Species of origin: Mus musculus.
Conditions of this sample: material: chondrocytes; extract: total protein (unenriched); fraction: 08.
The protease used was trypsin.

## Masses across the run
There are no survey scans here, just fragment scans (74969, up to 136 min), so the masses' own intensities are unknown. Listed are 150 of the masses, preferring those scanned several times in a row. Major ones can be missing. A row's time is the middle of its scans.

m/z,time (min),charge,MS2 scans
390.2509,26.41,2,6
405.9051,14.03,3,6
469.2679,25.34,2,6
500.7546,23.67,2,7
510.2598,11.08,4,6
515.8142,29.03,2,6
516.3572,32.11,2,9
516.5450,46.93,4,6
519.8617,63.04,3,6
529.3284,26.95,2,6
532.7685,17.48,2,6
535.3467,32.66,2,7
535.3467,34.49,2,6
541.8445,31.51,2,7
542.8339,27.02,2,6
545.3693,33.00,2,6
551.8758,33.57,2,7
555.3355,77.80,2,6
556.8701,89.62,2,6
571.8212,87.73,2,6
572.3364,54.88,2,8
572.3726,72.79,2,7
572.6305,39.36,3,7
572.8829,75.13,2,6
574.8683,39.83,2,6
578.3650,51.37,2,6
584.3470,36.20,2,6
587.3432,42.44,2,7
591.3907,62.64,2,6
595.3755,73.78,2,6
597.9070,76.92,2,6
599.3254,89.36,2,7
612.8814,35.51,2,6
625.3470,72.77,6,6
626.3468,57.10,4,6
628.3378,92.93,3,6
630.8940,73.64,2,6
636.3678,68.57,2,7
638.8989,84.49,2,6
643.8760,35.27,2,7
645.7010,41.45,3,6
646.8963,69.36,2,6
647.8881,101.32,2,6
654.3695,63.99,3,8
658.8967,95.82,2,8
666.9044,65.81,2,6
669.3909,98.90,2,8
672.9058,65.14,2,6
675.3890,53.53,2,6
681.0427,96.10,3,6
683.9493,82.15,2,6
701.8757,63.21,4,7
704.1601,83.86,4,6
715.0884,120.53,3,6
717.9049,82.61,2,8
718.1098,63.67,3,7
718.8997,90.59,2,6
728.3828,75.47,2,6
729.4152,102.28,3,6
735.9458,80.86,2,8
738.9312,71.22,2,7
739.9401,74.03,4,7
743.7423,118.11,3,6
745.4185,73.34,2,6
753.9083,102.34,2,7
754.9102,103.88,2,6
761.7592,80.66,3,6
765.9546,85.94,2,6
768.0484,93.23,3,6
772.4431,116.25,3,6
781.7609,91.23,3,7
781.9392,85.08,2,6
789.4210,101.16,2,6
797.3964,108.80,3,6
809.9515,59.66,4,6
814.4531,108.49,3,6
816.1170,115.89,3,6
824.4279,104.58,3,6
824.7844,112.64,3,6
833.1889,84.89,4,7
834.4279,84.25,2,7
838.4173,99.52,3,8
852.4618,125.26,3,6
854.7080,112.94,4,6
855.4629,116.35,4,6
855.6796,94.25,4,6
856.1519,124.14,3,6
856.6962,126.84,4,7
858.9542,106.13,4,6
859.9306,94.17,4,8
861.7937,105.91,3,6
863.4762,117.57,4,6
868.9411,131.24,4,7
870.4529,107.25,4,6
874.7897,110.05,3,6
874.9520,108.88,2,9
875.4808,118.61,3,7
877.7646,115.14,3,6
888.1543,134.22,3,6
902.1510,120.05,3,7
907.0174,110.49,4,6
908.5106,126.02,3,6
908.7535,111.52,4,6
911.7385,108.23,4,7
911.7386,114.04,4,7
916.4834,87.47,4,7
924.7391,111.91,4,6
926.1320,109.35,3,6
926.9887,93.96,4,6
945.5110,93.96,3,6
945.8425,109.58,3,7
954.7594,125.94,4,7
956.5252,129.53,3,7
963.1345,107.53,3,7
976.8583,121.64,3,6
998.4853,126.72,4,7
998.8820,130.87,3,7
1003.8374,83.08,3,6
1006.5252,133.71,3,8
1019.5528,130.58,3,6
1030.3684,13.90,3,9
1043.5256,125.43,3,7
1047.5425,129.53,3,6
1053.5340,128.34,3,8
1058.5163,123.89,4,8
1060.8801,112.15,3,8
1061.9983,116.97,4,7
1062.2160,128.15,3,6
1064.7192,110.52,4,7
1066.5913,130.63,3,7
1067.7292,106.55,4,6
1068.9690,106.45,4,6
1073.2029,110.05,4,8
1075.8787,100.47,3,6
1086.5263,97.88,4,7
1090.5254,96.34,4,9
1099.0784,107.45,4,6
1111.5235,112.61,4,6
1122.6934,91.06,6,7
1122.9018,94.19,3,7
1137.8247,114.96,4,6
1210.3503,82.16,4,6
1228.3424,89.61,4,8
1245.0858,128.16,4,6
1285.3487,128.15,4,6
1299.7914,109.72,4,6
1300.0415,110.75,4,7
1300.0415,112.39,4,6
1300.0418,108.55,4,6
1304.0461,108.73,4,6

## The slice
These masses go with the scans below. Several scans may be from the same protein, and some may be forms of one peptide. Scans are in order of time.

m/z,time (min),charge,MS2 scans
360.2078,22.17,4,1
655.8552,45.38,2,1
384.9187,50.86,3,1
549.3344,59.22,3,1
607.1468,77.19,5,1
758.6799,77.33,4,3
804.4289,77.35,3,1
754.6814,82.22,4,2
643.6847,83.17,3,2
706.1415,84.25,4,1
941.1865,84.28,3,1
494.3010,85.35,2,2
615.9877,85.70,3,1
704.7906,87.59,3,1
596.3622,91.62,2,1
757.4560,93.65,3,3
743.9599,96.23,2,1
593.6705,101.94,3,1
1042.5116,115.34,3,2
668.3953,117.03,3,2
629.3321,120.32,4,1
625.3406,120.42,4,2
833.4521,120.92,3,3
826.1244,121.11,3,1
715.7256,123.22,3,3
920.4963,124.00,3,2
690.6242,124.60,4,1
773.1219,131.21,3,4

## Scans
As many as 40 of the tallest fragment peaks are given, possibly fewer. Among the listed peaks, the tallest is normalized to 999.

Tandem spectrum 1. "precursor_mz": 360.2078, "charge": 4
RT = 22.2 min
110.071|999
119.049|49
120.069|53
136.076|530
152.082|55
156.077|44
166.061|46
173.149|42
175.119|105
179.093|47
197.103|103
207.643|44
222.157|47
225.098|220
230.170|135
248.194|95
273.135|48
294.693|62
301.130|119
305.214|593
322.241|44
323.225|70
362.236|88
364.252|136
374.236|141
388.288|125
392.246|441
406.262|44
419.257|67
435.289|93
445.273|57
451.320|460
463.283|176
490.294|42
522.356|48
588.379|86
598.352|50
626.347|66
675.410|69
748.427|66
Top candidate: [TMTpro]-SAYHSHK[TMTpro]
Confidence: 99%
Protein: E3 ubiquitin-protein ligase UBR4 (Ubr4, A2AN08)
Peak assignments: immonium H 110.071, immonium Y 136.076, int. HS-CO 197.103, int. HS 225.098, int. YH-CO 273.135, y2²⁺ 294.693, int. YH 301.130, intact tag 305.214, a1 364.252, b1 392.246, a2 435.289, b2-H2O 445.273, y1 451.320, b2 463.283, y2 588.379, a3 598.352, b3 626.347, y3 675.410

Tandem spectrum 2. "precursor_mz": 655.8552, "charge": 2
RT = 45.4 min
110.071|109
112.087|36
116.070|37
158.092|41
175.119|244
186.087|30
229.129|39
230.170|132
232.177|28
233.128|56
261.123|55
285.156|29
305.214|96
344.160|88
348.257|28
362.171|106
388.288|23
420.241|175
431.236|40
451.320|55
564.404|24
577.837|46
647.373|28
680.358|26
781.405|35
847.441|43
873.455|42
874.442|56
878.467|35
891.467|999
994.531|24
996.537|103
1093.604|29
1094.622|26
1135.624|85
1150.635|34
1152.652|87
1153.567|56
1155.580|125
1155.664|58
Top candidate: [TMTpro]-DPYTVGQAR
Confidence: 99%
Protein: Peroxidasin homolog (Pxdn, Q3UQ28)
Peak assignments: immonium R-NH3 112.087, y1-NH3 158.092, y1 175.119, int. GQ 186.087, y2-NH3 229.129, int. PY-CO 233.128, int. PY 261.123, int. VGQ 285.156, intact tag 305.214, int. PYT-H2O 344.160, int. PYT 362.171, b1 420.241, y4 431.236, b3 680.358, b4 781.405, y8-H2O 873.455, y8-NH3 874.442, y8 891.467

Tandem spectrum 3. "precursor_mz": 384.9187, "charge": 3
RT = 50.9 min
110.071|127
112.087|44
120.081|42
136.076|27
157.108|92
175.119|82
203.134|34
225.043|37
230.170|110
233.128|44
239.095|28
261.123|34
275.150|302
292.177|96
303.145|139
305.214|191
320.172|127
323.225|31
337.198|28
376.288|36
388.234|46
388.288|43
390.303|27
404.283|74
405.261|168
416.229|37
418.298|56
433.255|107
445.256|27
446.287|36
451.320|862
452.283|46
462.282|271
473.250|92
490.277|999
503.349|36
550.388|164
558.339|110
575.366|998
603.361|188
Top candidate: RYIGIVK[TMTpro]
Confidence: 99%
Protein: Heterogeneous nuclear ribonucleoprotein F (Hnrnpf, Q9Z2X1)
Peak assignments: immonium R-NH3 112.087, immonium Y 136.076, a2 292.177, b2-NH3 303.145, intact tag 305.214, b2 320.172, a3 405.261, b3-NH3 416.229, b3 433.255, y1 451.320, a4 462.282, b4-NH3 473.250, b4 490.277, y2 550.388, a5 575.366, b5 603.361

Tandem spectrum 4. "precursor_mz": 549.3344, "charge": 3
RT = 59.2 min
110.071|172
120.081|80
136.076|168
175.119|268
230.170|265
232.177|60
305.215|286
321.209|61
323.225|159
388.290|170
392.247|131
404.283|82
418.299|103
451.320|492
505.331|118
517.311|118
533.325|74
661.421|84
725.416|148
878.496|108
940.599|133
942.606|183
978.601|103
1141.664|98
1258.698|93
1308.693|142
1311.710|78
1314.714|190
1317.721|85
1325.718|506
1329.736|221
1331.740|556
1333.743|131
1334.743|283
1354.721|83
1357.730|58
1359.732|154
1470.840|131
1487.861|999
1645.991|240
Top candidate: [TMTpro]-SLYGLGGSK[TMTpro]R
Confidence: 90%
Protein: Keratin, type II cytoskeletal 6A (KRT6A, P02538, Homo sapiens) (or a close relative), a common contaminant
Peak assignments: immonium Y 136.076, y1 175.119, intact tag 305.215, b1 392.247, b2 505.331, b4 725.416, y7 978.601, y8 1141.664, prec 1645.991

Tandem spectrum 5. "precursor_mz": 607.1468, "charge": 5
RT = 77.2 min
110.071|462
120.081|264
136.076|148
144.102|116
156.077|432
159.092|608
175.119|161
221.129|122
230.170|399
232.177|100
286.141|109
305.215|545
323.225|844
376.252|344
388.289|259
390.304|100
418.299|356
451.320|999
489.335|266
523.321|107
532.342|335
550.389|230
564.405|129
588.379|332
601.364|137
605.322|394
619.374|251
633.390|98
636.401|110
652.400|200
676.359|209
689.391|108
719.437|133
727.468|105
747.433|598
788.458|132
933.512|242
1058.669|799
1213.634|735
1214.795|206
Top candidate: [TMTpro]-GAGDAMENGK[TMTpro]P[Oxidation]GPVQVVLVHK[TMTpro]
Confidence: 40%
Not ruled out: [TMTpro]-GAGDAM[Oxidation]ENGK[TMTpro]PGPVQVVLVHK[TMTpro], probability 25%; something unlisted, probability 35%
Same sequence; the site is what is uncertain.
Protein: Atlastin-3 (Atl3, Q91YH5), if the peptide is right
Peak assignments, taking the likeliest candidate: immonium H 110.071, intact tag 305.215, y1 451.320, int. PVQVV 523.321, y2 588.379, b4 605.322, b5 676.359

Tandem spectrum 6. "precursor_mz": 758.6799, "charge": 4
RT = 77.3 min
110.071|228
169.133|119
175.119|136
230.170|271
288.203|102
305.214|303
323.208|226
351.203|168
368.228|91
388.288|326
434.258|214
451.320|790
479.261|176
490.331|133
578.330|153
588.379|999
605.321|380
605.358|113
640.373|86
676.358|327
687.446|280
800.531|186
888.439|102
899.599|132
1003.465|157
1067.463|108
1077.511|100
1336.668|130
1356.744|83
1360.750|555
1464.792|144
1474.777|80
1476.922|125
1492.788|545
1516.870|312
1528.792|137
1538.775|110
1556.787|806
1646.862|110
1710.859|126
Top candidate: [TMTpro]-GAGDAM[Oxidation]ENGK[TMTpro]PGPVQVVLVHK[TMTpro]
Confidence: 80%
Not ruled out: [TMTpro]-GAGDAMENGK[TMTpro]P[Oxidation]GPVQVVLVHK[TMTpro], probability 5%
Same sequence; the site is what is uncertain.
Protein: Atlastin-3 (Atl3, Q91YH5)
Peak assignments, taking the likeliest candidate: immonium H 110.071, intact tag 305.214, int. PGPV 351.203, y1 451.320, int. PGPVQ 479.261, int. PGPVQV 578.330, y2 588.379, b4 605.321, b5 676.358, y3 687.446, y4 800.531, b7-CH4SO 888.439, y5 899.599, y11 1476.922, b10-NH3 1538.775

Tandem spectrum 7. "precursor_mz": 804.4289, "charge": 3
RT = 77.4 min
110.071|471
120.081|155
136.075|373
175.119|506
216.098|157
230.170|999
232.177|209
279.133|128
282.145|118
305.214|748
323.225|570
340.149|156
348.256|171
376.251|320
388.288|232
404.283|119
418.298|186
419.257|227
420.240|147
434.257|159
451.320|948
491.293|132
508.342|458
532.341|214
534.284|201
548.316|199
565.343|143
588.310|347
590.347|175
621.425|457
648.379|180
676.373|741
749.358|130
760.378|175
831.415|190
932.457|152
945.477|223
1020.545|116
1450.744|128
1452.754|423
Top candidate: [TMTpro]-DNPEATQQM[Oxidation]NDLIIGK[TMTpro]
Confidence: 99%
Protein: E3 ubiquitin-protein ligase UBR4 (Ubr4, A2AN08)
Peak assignments: intact tag 305.214, b1 420.240, y1 451.320, y2 508.342, b2 534.284, y3 621.425, y9²⁺ 676.373, b4 760.378, b5 831.415, b6 932.457

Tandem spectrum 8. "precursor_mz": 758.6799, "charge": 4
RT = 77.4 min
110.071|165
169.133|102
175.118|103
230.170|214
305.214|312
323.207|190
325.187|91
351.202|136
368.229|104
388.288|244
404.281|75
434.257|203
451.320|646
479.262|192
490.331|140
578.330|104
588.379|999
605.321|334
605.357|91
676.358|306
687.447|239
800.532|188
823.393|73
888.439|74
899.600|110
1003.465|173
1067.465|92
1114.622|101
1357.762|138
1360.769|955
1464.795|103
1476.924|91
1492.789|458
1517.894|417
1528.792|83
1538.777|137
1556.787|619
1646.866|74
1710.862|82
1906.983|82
Top candidate: [TMTpro]-GAGDAM[Oxidation]ENGK[TMTpro]PGPVQVVLVHK[TMTpro]
Confidence: 90%
Protein: Atlastin-3 (Atl3, Q91YH5)
Peak assignments: immonium H 110.071, intact tag 305.214, int. PVQ 325.187, int. PGPV 351.202, y1 451.320, int. PGPVQ 479.262, int. PGPVQV 578.330, y2 588.379, b4 605.321, b5 676.358, y3 687.447, y4 800.532, b6 823.393, b7-CH4SO 888.439, y5 899.600, y11 1476.924, b10-NH3 1538.777

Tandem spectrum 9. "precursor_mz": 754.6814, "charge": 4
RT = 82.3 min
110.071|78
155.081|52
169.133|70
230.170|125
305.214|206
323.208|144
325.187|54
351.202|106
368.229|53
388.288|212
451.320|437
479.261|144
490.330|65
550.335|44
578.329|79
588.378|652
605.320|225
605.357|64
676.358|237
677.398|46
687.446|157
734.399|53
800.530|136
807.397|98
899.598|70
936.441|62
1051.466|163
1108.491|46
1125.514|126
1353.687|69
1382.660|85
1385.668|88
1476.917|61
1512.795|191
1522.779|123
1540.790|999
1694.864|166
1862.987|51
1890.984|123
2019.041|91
Relative to scan 8, the neutral mass is about 15.99 Da lighter. The peaks in common include scan 8's b4, b5, y1, y2, y3, y4, y5 and y11. Moved by the same mass: scan 8's b6 to 807.397.
Top candidate: [TMTpro]-GAGDAMENGK[TMTpro]PGPVQVVLVHK[TMTpro]
Confidence: 90%
Protein: Atlastin-3 (Atl3, Q91YH5)
Peak assignments: immonium H 110.071, intact tag 305.214, int. PVQ 325.187, int. PGPV 351.202, y1 451.320, int. PGPVQ 479.261, int. PGPVQV 578.329, y2 588.378, b4 605.320, b5 676.358, y3 687.446, y4 800.530, b6 807.397, y5 899.598, b7 936.441, y11 1476.917, b10-NH3 1522.779

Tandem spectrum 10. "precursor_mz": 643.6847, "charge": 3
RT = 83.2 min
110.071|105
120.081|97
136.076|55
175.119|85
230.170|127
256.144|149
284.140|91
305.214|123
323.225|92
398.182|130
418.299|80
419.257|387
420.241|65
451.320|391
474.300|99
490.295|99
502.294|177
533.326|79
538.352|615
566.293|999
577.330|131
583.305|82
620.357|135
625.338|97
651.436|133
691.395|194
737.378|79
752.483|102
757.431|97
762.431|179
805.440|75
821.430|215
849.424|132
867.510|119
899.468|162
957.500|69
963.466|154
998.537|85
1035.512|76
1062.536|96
Top candidate: [TMTpro]-NM[Oxidation]PWNVDTLSK[TMTpro]
Confidence: 99%
Protein: Hsp90 co-chaperone Cdc37 (Cdc37, Q61081)
Peak assignments: int. PW-CO 256.144, int. PW 284.140, intact tag 305.214, int. PWN 398.182, b1 419.257, y1 451.320, b2-CH4SO 502.294, y2 538.352, b2 566.293, y8-NH3²⁺ 625.338, y3 651.436, y4 752.483, a4 821.430, b4 849.424, y5 867.510, b5-CH4SO 899.468, b5 963.466, b6-CH4SO 998.537, b6 1062.536
Further peaks fit a co-eluting peptide: [TMTpro]-IDSAAMNDDITTSLR (3+), giving y1 175.119, b2 533.326, y5 577.330, b3 620.357, b4 691.395, b5 762.431, y7 805.440

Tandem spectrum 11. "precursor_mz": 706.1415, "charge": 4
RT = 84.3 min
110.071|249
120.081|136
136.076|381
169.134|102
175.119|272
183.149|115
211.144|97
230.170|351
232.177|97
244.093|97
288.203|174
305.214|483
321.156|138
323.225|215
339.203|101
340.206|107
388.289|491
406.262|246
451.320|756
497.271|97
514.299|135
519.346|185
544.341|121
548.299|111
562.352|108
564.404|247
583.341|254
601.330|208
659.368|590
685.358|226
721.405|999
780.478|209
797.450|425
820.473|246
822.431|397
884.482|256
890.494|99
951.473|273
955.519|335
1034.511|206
Top candidate: [TMTpro]-TLSDVEDQK[TMTpro]ELASPVSPELR
Confidence: 99%
Protein: E3 ubiquitin-protein ligase UBR4 (Ubr4, A2AN08)
Peak assignments: y1 175.119, y2 288.203, intact tag 305.214, b1 406.262, y4-NH3 497.271, y4 514.299, b2 519.346, y5 601.330, b4 721.405, y7 797.450, b5 820.473, y8 884.482, y9 955.519

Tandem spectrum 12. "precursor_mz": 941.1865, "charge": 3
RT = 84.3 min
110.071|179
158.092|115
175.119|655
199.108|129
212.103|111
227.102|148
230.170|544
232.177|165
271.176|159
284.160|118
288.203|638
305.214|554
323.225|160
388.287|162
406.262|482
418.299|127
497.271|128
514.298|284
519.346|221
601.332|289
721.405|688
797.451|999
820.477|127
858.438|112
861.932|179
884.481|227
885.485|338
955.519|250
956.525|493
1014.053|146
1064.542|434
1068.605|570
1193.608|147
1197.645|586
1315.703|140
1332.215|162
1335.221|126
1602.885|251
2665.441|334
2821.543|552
The same neutral mass as scan 11, at another charge and at about the same time. Shared peaks include that scan's b5, y1, y2, y4, y5, y7, y8 and y9.
Top candidate: [TMTpro]-TLSDVEDQK[TMTpro]ELASPVSPELR
Confidence: 99%
Protein: E3 ubiquitin-protein ligase UBR4 (Ubr4, A2AN08)
Peak assignments: y1-NH3 158.092, y1 175.119, int. PE-CO 199.108, int. PE 227.102, y2-NH3 271.176, int. SPV 284.160, y2 288.203, intact tag 305.214, b1 406.262, y4-NH3 497.271, y4 514.298, b2 519.346, y5 601.332, b4 721.405, y7 797.451, b5 820.477, y8 884.481, y9 955.519, b7 1064.542, y10 1068.605, y11 1197.645, b19-NH3²⁺ 1315.703, prec 2821.543

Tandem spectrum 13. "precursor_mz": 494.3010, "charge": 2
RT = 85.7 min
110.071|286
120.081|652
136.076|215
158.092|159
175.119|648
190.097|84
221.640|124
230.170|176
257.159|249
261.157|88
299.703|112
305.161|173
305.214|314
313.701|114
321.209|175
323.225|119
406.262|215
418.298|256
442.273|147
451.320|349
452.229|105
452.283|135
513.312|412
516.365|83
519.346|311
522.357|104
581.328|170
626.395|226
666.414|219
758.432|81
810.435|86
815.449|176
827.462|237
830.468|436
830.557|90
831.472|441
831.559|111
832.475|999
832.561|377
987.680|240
Top candidate: unknown

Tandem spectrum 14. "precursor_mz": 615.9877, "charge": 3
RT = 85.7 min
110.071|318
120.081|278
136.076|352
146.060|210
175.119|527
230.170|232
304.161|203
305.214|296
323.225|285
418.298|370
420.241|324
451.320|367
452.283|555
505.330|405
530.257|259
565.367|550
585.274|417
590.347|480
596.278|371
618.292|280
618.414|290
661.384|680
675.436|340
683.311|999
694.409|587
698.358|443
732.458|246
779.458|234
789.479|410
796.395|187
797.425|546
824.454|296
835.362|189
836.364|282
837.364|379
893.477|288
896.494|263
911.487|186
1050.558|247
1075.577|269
Top candidate: [TMTpro]-ISIGGGSCAISGGYGSR
Confidence: 99%
Protein: Keratin, type II cytoskeletal 6A (KRT6A, P02538, Homo sapiens) (or a close relative), a common contaminant
Peak assignments: immonium Y 136.076, y1 175.119, intact tag 305.214, b1 418.298, b2 505.330, y6 596.278, b3 618.414, b4 675.436, y7 683.311, b5 732.458, b6 789.479, y8 796.395, b9 1050.558

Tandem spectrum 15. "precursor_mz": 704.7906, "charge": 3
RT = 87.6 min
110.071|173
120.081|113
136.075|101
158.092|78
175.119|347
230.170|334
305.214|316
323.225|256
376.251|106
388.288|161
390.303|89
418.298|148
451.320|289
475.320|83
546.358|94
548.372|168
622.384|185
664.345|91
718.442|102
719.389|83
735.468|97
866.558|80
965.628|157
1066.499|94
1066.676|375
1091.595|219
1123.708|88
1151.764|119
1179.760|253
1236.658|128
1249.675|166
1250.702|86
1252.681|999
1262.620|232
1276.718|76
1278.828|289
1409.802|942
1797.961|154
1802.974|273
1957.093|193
Top candidate: [TMTpro]-K[TMTpro]EVTIVVLGNK[TMTpro]
Confidence: 99%
Protein: NF-kappa-B inhibitor-interacting Ras-like protein 2 (Nkiras2, Q9CR56)
Peak assignments: intact tag 305.214, y1 451.320, y3 622.384, y4-NH3 718.442, y4 735.468, b2 866.558, b3 965.628, b4 1066.676, a5 1151.764, b5 1179.760, b6 1278.828

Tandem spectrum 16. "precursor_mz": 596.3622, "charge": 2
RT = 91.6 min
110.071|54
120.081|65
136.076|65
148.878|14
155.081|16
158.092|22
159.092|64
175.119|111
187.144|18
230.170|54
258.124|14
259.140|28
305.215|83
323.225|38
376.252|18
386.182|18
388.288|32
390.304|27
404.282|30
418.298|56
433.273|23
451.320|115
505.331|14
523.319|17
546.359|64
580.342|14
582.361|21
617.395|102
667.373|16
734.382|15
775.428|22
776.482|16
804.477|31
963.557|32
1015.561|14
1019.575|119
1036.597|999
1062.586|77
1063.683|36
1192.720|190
Top candidate: [TMTpro]-LQAWLTR
Confidence: 90%
Protein: E3 ubiquitin-protein ligase UBR4 (Ubr4, A2AN08)
Peak assignments: y1-NH3 158.092, immonium W 159.092, y1 175.119, y2-NH3 259.140, intact tag 305.215, a1 390.304, b1 418.298, b2 546.359, b3 617.395

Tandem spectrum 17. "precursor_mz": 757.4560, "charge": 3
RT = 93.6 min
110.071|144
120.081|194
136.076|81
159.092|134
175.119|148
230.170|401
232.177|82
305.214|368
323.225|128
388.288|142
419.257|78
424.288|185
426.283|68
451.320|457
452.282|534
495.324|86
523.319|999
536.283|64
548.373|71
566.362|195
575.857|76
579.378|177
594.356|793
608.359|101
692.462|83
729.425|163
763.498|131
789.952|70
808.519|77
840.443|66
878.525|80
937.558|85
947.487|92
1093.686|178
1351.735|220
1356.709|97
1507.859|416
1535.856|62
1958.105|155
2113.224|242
Top candidate: [TMTpro]-NK[TMTpro]LEGLEDALQK[TMTpro]
Confidence: 99%
Protein: Keratin, type II cytoskeletal 6A (KRT6A, P02538, Homo sapiens) (or a close relative), a common contaminant
Peak assignments: intact tag 305.214, b1 419.257, b2²⁺ 426.283, y1 451.320, b5²⁺ 575.857, y2 579.378, y3 692.462, y4 763.498, b9²⁺ 789.952, y5 878.525, b4 1093.686, b8 1507.859

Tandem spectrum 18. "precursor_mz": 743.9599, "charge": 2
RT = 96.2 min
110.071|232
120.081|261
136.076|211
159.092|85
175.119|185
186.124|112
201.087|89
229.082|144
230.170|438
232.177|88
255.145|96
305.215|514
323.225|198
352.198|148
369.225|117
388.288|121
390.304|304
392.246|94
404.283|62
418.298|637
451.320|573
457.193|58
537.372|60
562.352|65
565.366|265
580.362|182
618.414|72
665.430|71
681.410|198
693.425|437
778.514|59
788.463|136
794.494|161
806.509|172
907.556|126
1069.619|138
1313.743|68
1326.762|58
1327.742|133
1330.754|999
Top candidate: [TMTpro]-LFQLTEK[TMTpro]
Confidence: 99%
Protein: E3 ubiquitin-protein ligase UBR4 (Ubr4, A2AN08) (or a close relative)
Peak assignments: immonium F 120.081, intact tag 305.215, a1 390.304, b1 418.298, y1 451.320, a2 537.372, y2-H2O 562.352, b2 565.366, y2 580.362, a3 665.430, y3 681.410, b3 693.425, a4 778.514, y4 794.494, b4 806.509, b5 907.556, y6 1069.619

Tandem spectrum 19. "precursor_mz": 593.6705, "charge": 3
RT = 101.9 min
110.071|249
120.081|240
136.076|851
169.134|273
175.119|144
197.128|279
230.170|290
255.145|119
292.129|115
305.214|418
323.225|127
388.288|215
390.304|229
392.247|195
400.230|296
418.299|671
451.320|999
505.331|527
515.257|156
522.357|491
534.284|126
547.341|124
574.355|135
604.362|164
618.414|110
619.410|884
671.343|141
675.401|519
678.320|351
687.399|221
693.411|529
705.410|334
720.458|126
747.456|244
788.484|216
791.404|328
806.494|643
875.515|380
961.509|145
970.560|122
Top candidate: [TMTpro]-IEGTLGILYDQPR
Confidence: 99%
Protein: Mediator of RNA polymerase II transcription subunit 12 (Med12, A2AGH6)
Peak assignments: immonium Y 136.076, y1 175.119, y2-NH3 255.145, intact tag 305.214, a1 390.304, y3 400.230, b1 418.299, y4 515.257, b2 547.341, b3 604.362, y5 678.320, b4-H2O 687.399, b4 705.410, y6 791.404, b6 875.515, y8 961.509
Further peaks fit a co-eluting peptide: [TMTpro]-ISSTLYQATAPVLTPAK[TMTpro] (4+), giving y1 451.320, b2 505.331, y2 522.357, y3 619.410, b4 693.411, y4 720.458, b5 806.494

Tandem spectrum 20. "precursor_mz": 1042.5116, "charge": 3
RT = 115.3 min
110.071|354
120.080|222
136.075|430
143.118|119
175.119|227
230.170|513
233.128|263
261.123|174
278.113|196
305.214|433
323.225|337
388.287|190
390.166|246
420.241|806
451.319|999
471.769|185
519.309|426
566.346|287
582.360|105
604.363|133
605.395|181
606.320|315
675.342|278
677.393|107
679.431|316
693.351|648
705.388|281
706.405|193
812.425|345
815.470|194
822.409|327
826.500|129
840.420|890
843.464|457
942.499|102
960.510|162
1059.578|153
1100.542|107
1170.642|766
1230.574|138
Top candidate: [TMTpro]-DWSFPYEYNYGLQGGM[Oxidation]AFLDK[TMTpro]
Confidence: 90%
Protein: Atlastin-3 (Atl3, Q91YH5)
Peak assignments: immonium F 120.080, immonium Y 136.075, int. PY-CO 233.128, int. PY 261.123, int. YN 278.113, intact tag 305.214, int. PYE 390.166, b1 420.241, y1 451.319, y2 566.346, b2 606.320, b3-H2O 675.342, y3 679.431, b3 693.351, a4 812.425, b4-H2O 822.409, y4 826.500, b4 840.420, b6 1100.542

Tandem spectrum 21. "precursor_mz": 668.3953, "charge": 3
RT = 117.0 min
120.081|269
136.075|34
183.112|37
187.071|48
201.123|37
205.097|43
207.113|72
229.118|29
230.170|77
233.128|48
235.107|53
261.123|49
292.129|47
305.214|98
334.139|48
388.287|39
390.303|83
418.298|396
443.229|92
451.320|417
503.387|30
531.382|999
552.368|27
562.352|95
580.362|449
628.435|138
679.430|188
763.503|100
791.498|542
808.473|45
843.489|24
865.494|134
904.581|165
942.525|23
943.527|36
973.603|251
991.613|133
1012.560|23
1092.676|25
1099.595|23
Top candidate: [TMTpro]-IIPYLSFGEVEK[TMTpro]
Confidence: 99%
Protein: E3 ubiquitin-protein ligase UBR4 (Ubr4, A2AN08)
Peak assignments: immonium F 120.081, immonium Y 136.075, int. LS-H2O 183.112, int. GE 187.071, int. LS 201.123, int. FG 205.097, int. SF-CO 207.113, int. EV 229.118, int. PY-CO 233.128, int. SF 235.107, int. PY 261.123, int. SFG 292.129, intact tag 305.214, int. FGE 334.139, a1 390.303, b1 418.298, y1 451.320, a2 503.387, b2 531.382, y2-H2O 562.352, y2 580.362, b3 628.435, y3 679.430, a4 763.503, b4 791.498, y4 808.473, y5 865.494, b5 904.581, b6-H2O 973.603, b6 991.613, y6 1012.560, y7 1099.595

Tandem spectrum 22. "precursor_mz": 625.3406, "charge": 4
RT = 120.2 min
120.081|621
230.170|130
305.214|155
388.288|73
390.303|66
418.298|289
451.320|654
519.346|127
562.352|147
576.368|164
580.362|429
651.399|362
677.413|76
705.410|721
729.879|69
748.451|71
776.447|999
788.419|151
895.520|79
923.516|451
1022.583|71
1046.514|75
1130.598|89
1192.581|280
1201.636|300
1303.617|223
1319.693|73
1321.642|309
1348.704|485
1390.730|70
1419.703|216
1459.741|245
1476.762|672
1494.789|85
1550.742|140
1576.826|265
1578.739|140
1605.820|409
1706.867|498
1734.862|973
Top candidate: [TMTpro]-ITGEAFVQFASQELAEK[TMTpro] plus a sodium ion in place of a proton (+21.982 Da), site not determined
Confidence: 90%
Protein: Heterogeneous nuclear ribonucleoprotein F (Hnrnpf, Q9Z2X1)
Peak assignments: immonium F 120.081, intact tag 305.214, a1 390.303, b1 418.298, y1 451.320, b2 519.346, y2-H2O 562.352, b3 576.368, y2 580.362, y3 651.399, a4 677.413, b4 705.410, y10-H2O²⁺ 729.879, a5 748.451, b5 776.447, y11²⁺ 788.419, a6 895.520, b6 923.516, b7 1022.583, y7 1130.598, y8 1201.636, y9 1348.704, y10-NH3 1459.741, y10 1476.762, a13 1706.867, b13 1734.862

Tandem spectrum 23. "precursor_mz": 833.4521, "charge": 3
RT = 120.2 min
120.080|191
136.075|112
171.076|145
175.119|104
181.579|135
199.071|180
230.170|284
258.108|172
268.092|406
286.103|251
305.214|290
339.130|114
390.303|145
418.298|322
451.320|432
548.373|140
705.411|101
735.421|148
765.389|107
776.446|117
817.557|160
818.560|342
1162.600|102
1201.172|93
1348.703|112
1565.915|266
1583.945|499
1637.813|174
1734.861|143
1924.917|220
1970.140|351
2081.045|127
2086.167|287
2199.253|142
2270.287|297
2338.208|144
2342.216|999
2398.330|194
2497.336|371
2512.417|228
Top candidate: [TMTpro]-ITGEAFVQFASQELAEK[TMTpro] with a sodium ion in place of a proton (+21.982 Da) (unlocalised)
Confidence: 40%
Not ruled out: something unlisted, probability 60%
Protein: Heterogeneous nuclear ribonucleoprotein F (Hnrnpf, Q9Z2X1), if the peptide is right
Peak assignments: immonium F 120.080, int. GEA 258.108, intact tag 305.214, a1 390.303, b1 418.298, y1 451.320, a3 548.373, b4 705.411, b5 776.446, y9 1348.703, b13 1734.861, y16 2081.045

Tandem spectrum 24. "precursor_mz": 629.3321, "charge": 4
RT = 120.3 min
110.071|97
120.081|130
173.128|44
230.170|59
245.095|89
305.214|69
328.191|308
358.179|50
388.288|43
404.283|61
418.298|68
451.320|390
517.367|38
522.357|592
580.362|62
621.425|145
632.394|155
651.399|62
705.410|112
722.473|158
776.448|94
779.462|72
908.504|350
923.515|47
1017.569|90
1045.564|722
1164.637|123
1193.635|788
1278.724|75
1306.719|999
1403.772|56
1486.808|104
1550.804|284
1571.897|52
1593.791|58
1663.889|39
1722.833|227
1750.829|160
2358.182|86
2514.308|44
Relative to scan 22, this peptide measures about 15.97 Da heavier. Shared peaks include scan 22's b1, b4, b5, b6, y1, y2 and y3. Moved by the same mass: scan 22's b13 to 1750.829.
Top candidate: [TMTpro]-ITGEAFVQFASQELAEK[TMTpro], carrying a calcium ion in place of two protons (+37.947 Da) at an undetermined site
Confidence: 90%
Protein: Heterogeneous nuclear ribonucleoprotein F (Hnrnpf, Q9Z2X1)
Peak assignments: immonium F 120.081, intact tag 305.214, b1 418.298, y1 451.320, y2 580.362, y3 651.399, b4 705.410, b5 776.448, b6 923.515, a13 1722.833, b13 1750.829, prec 2514.308

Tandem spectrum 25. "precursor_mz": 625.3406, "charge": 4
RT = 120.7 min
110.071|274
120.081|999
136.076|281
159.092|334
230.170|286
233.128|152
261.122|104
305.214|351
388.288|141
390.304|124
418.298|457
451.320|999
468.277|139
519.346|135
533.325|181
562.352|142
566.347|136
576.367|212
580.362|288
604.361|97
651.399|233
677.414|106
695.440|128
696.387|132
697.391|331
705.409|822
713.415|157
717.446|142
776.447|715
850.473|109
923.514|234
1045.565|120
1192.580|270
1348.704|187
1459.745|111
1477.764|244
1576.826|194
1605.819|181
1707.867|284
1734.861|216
Same neutral mass and time as scan 22, whose b3, b4, b5, b6, b13, y2, y3 and y9 are here too. So it is probably the same peptide, although on its own this scan gives no match.
Top candidate: no reliable match

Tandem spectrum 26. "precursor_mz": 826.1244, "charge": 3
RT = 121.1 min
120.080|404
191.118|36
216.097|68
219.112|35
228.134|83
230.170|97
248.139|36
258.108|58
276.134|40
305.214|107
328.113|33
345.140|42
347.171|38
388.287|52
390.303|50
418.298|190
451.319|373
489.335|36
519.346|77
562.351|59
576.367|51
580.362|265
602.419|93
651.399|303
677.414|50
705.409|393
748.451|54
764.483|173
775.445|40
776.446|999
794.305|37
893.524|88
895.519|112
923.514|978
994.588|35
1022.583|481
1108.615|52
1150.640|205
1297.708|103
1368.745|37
Compared with scan 22, the neutral mass is about 21.98 Da lighter. Shared peaks include that scan's b3, b4, b5, b6, b7, y1, y2 and y3. Shifted by that mass: that scan's y7 to 1108.615.
Top candidate: [TMTpro]-ITGEAFVQFASQELAEK[TMTpro]
Confidence: 99%
Protein: Heterogeneous nuclear ribonucleoprotein F (Hnrnpf, Q9Z2X1)
Peak assignments: immonium F 120.080, int. AF-CO 191.118, int. SQ 216.097, int. AF 219.112, int. VQ 228.134, int. QF-CO 248.139, int. QE 258.108, int. QF 276.134, intact tag 305.214, int. SQE 345.140, int. QFA 347.171, a1 390.303, b1 418.298, y1 451.319, b2 519.346, y2-H2O 562.351, b3 576.367, y2 580.362, y3 651.399, a4 677.414, b4 705.409, a5 748.451, y4 764.483, b5 776.446, y5 893.524, a6 895.519, b6 923.514, a7 994.588, b7 1022.583, y7 1108.615, b8 1150.640, b9 1297.708, b10 1368.745

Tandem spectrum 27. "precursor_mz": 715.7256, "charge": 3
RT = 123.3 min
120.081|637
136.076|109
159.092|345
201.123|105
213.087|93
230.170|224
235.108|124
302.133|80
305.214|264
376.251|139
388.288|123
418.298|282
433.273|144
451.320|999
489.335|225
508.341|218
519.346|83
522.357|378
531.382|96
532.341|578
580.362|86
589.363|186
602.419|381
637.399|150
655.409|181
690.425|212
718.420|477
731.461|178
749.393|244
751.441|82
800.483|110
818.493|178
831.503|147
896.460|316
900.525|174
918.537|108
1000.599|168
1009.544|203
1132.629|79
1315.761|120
Top candidate: [TMTpro]-LNWLSVDFN[Deamidated]NWK[TMTpro]
Confidence: 95%
Protein: Prostaglandin E synthase 3 (Ptges3, Q9R0Q7)
Peak assignments: immonium F 120.081, immonium W 159.092, int. LS 201.123, int. SVD 302.133, intact tag 305.214, b1 418.298, y1 451.320, b2 532.341, y2 637.399, a3 690.425, b3 718.420, y3 751.441, b4 831.503, b5-H2O 900.525, b5 918.537, b7 1132.629

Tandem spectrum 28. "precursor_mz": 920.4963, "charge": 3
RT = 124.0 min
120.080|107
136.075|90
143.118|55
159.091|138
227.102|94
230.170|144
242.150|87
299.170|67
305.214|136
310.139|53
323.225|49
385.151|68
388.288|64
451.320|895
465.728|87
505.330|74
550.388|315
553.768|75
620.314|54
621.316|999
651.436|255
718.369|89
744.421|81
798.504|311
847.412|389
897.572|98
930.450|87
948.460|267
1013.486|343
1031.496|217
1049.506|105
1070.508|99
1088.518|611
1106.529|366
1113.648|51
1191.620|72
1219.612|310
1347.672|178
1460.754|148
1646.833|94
Top candidate: [TMTpro]-GGSDPETTGIQIWSEVFTVK[TMTpro]
Confidence: 99%
Protein: Atlastin-3 (Atl3, Q91YH5)
Peak assignments: immonium F 120.080, immonium W 159.091, int. PE 227.102, int. IQ 242.150, int. GIQ 299.170, intact tag 305.214, y1 451.320, y2 550.388, b4 621.316, y3 651.436, b5 718.369, y4 798.504, b6 847.412, y5 897.572, b7-H2O 930.450, b7 948.460, b8-H2O 1031.496, b8 1049.506, b9-H2O 1088.518, b9 1106.529, y7 1113.648, a10 1191.620, b10 1219.612, b11 1347.672, b12 1460.754, b13 1646.833

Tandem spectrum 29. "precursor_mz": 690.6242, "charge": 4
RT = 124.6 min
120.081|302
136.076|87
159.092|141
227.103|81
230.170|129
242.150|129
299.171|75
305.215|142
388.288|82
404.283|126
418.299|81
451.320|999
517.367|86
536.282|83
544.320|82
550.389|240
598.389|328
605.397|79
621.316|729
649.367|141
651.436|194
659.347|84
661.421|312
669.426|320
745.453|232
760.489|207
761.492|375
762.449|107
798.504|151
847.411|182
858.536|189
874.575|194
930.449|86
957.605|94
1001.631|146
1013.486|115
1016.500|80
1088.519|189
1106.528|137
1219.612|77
Same neutral mass as scan 28, in a different charge state. The peaks in common include scan 28's b4, b6, b9, b10, y1, y2, y3 and y4.
Top candidate: [TMTpro]-GGSDPETTGIQIWSEVFTVK[TMTpro]
Confidence: 90%
Protein: Atlastin-3 (Atl3, Q91YH5)
Peak assignments: immonium F 120.081, immonium W 159.092, int. PE 227.103, int. IQ 242.150, int. GIQ 299.171, intact tag 305.215, y1 451.320, y2 550.389, b4 621.316, y3 651.436, y4 798.504, b6 847.411, b7-H2O 930.449, b9-H2O 1088.519, b9 1106.528, b10 1219.612
Further peaks fit a co-eluting peptide: [TMTpro]-VISGVLQLGNIAFK[TMTpro] (3+), giving b2 517.367, y2 598.389, b4 661.421, y3 669.426, b5 760.489, b7 1001.631

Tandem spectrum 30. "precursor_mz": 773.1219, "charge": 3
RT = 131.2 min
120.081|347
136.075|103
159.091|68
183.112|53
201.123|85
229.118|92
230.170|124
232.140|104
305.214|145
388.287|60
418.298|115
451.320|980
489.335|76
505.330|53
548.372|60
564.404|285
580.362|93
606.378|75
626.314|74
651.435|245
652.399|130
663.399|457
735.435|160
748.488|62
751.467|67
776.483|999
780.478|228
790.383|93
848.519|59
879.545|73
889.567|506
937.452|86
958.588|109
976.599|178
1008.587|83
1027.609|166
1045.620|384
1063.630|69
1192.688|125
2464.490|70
Top candidate: [TMTpro]-SLTGLLSSFVEVESIK[TMTpro]
Confidence: 99%
Protein: E3 ubiquitin-protein ligase UBR4 (Ubr4, A2AN08)
Peak assignments: immonium F 120.081, int. LS-H2O 183.112, int. LS 201.123, int. VE 229.118, intact tag 305.214, y1 451.320, b2 505.330, y2 564.404, b3 606.378, y3 651.435, b4 663.399, a5 748.488, b5 776.483, y4 780.478, y5 879.545, b6 889.567, b7-H2O 958.588, b7 976.599, y6 1008.587, b8-H2O 1045.620, b8 1063.630, b9-H2O 1192.688

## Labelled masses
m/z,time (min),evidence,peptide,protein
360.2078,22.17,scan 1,[TMTpro]-SAYHSHK[TMTpro],Ubr4
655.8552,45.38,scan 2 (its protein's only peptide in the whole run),[TMTpro]-DPYTVGQAR,Pxdn (rests on one peptide)
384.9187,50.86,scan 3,RYIGIVK[TMTpro],Hnrnpf
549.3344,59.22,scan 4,[TMTpro]-SLYGLGGSK[TMTpro]R,"KRT6A of Homo sapiens (or a close relative), a contaminant"
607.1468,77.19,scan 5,[TMTpro]-GAGDAMENGK[TMTpro]P[Oxidation]GPVQVVLVHK[TMTpro] (only a guess),"Atl3, if the peptide is right"
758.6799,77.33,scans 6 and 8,[TMTpro]-GAGDAM[Oxidation]ENGK[TMTpro]PGPVQVVLVHK[TMTpro],Atl3
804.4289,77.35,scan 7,[TMTpro]-DNPEATQQM[Oxidation]NDLIIGK[TMTpro],Ubr4
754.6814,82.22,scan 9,[TMTpro]-GAGDAMENGK[TMTpro]PGPVQVVLVHK[TMTpro],Atl3
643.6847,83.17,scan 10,[TMTpro]-NM[Oxidation]PWNVDTLSK[TMTpro],Cdc37
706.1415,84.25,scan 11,[TMTpro]-TLSDVEDQK[TMTpro]ELASPVSPELR,Ubr4
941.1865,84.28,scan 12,[TMTpro]-TLSDVEDQK[TMTpro]ELASPVSPELR,Ubr4
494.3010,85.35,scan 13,unknown,-
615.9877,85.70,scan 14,[TMTpro]-ISIGGGSCAISGGYGSR,"KRT6A of Homo sapiens (or a close relative), a contaminant"
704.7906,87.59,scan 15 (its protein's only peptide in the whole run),[TMTpro]-K[TMTpro]EVTIVVLGNK[TMTpro],Nkiras2 (rests on one peptide)
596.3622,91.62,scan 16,[TMTpro]-LQAWLTR,Ubr4
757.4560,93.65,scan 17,[TMTpro]-NK[TMTpro]LEGLEDALQK[TMTpro],"KRT6A of Homo sapiens (or a close relative), a contaminant"
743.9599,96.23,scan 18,[TMTpro]-LFQLTEK[TMTpro],Ubr4 (or a close relative)
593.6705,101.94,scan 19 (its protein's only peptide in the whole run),[TMTpro]-IEGTLGILYDQPR,Med12 (rests on one peptide)
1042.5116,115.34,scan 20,[TMTpro]-DWSFPYEYNYGLQGGM[Oxidation]AFLDK[TMTpro],Atl3
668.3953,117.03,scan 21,[TMTpro]-IIPYLSFGEVEK[TMTpro],Ubr4
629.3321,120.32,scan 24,"[TMTpro]-ITGEAFVQFASQELAEK[TMTpro] plus a calcium ion in place of two protons (+37.947 Da), site not determined",Hnrnpf
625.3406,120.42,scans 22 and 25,"[TMTpro]-ITGEAFVQFASQELAEK[TMTpro], carrying a sodium ion in place of a proton (+21.982 Da) at an undetermined site",Hnrnpf
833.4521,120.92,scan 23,"[TMTpro]-ITGEAFVQFASQELAEK[TMTpro] and a sodium ion in place of a proton (+21.982 Da), position not fixed by the fragments (only a guess)","Hnrnpf, if the peptide is right"
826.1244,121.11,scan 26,[TMTpro]-ITGEAFVQFASQELAEK[TMTpro],Hnrnpf
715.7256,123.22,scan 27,[TMTpro]-LNWLSVDFN[Deamidated]NWK[TMTpro],Ptges3
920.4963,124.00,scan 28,[TMTpro]-GGSDPETTGIQIWSEVFTVK[TMTpro],Atl3
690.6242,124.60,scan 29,[TMTpro]-GGSDPETTGIQIWSEVFTVK[TMTpro],Atl3
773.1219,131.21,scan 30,[TMTpro]-SLTGLLSSFVEVESIK[TMTpro],Ubr4

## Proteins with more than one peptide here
- Scans 1, 7, 11, 12, 16, 18, 21 and 30: 7 peptides of E3 ubiquitin-protein ligase UBR4 (Ubr4, A2AN08). These scans cover residues 166-185, 1433-1439, 1463-1469, 2535-2541, 3932-3947, 4237-4252 and 4616-4627 of its 5180 residues. 1 of the peptides could also come from a close relative.
- Scans 3, 22, 24 and 26: 2 peptides of Heterogeneous nuclear ribonucleoprotein F (Hnrnpf, Q9Z2X1). These scans cover residues 151-167 and 218-224 of its 415 residues. Scan 23 may belong here too.
- Scans 4, 14 and 17: 3 peptides of Keratin, type II cytoskeletal 6A (KRT6A, P02538, Homo sapiens), a common contaminant. These scans cover residues 60-86 and 425-436 of its 564 residues.
- Scans 6, 8, 9, 20, 28 and 29: 3 peptides of Atlastin-3 (Atl3, Q91YH5). These scans cover residues 14-34, 110-129 and 214-234 of its 541 residues. Scan 5 may belong here too.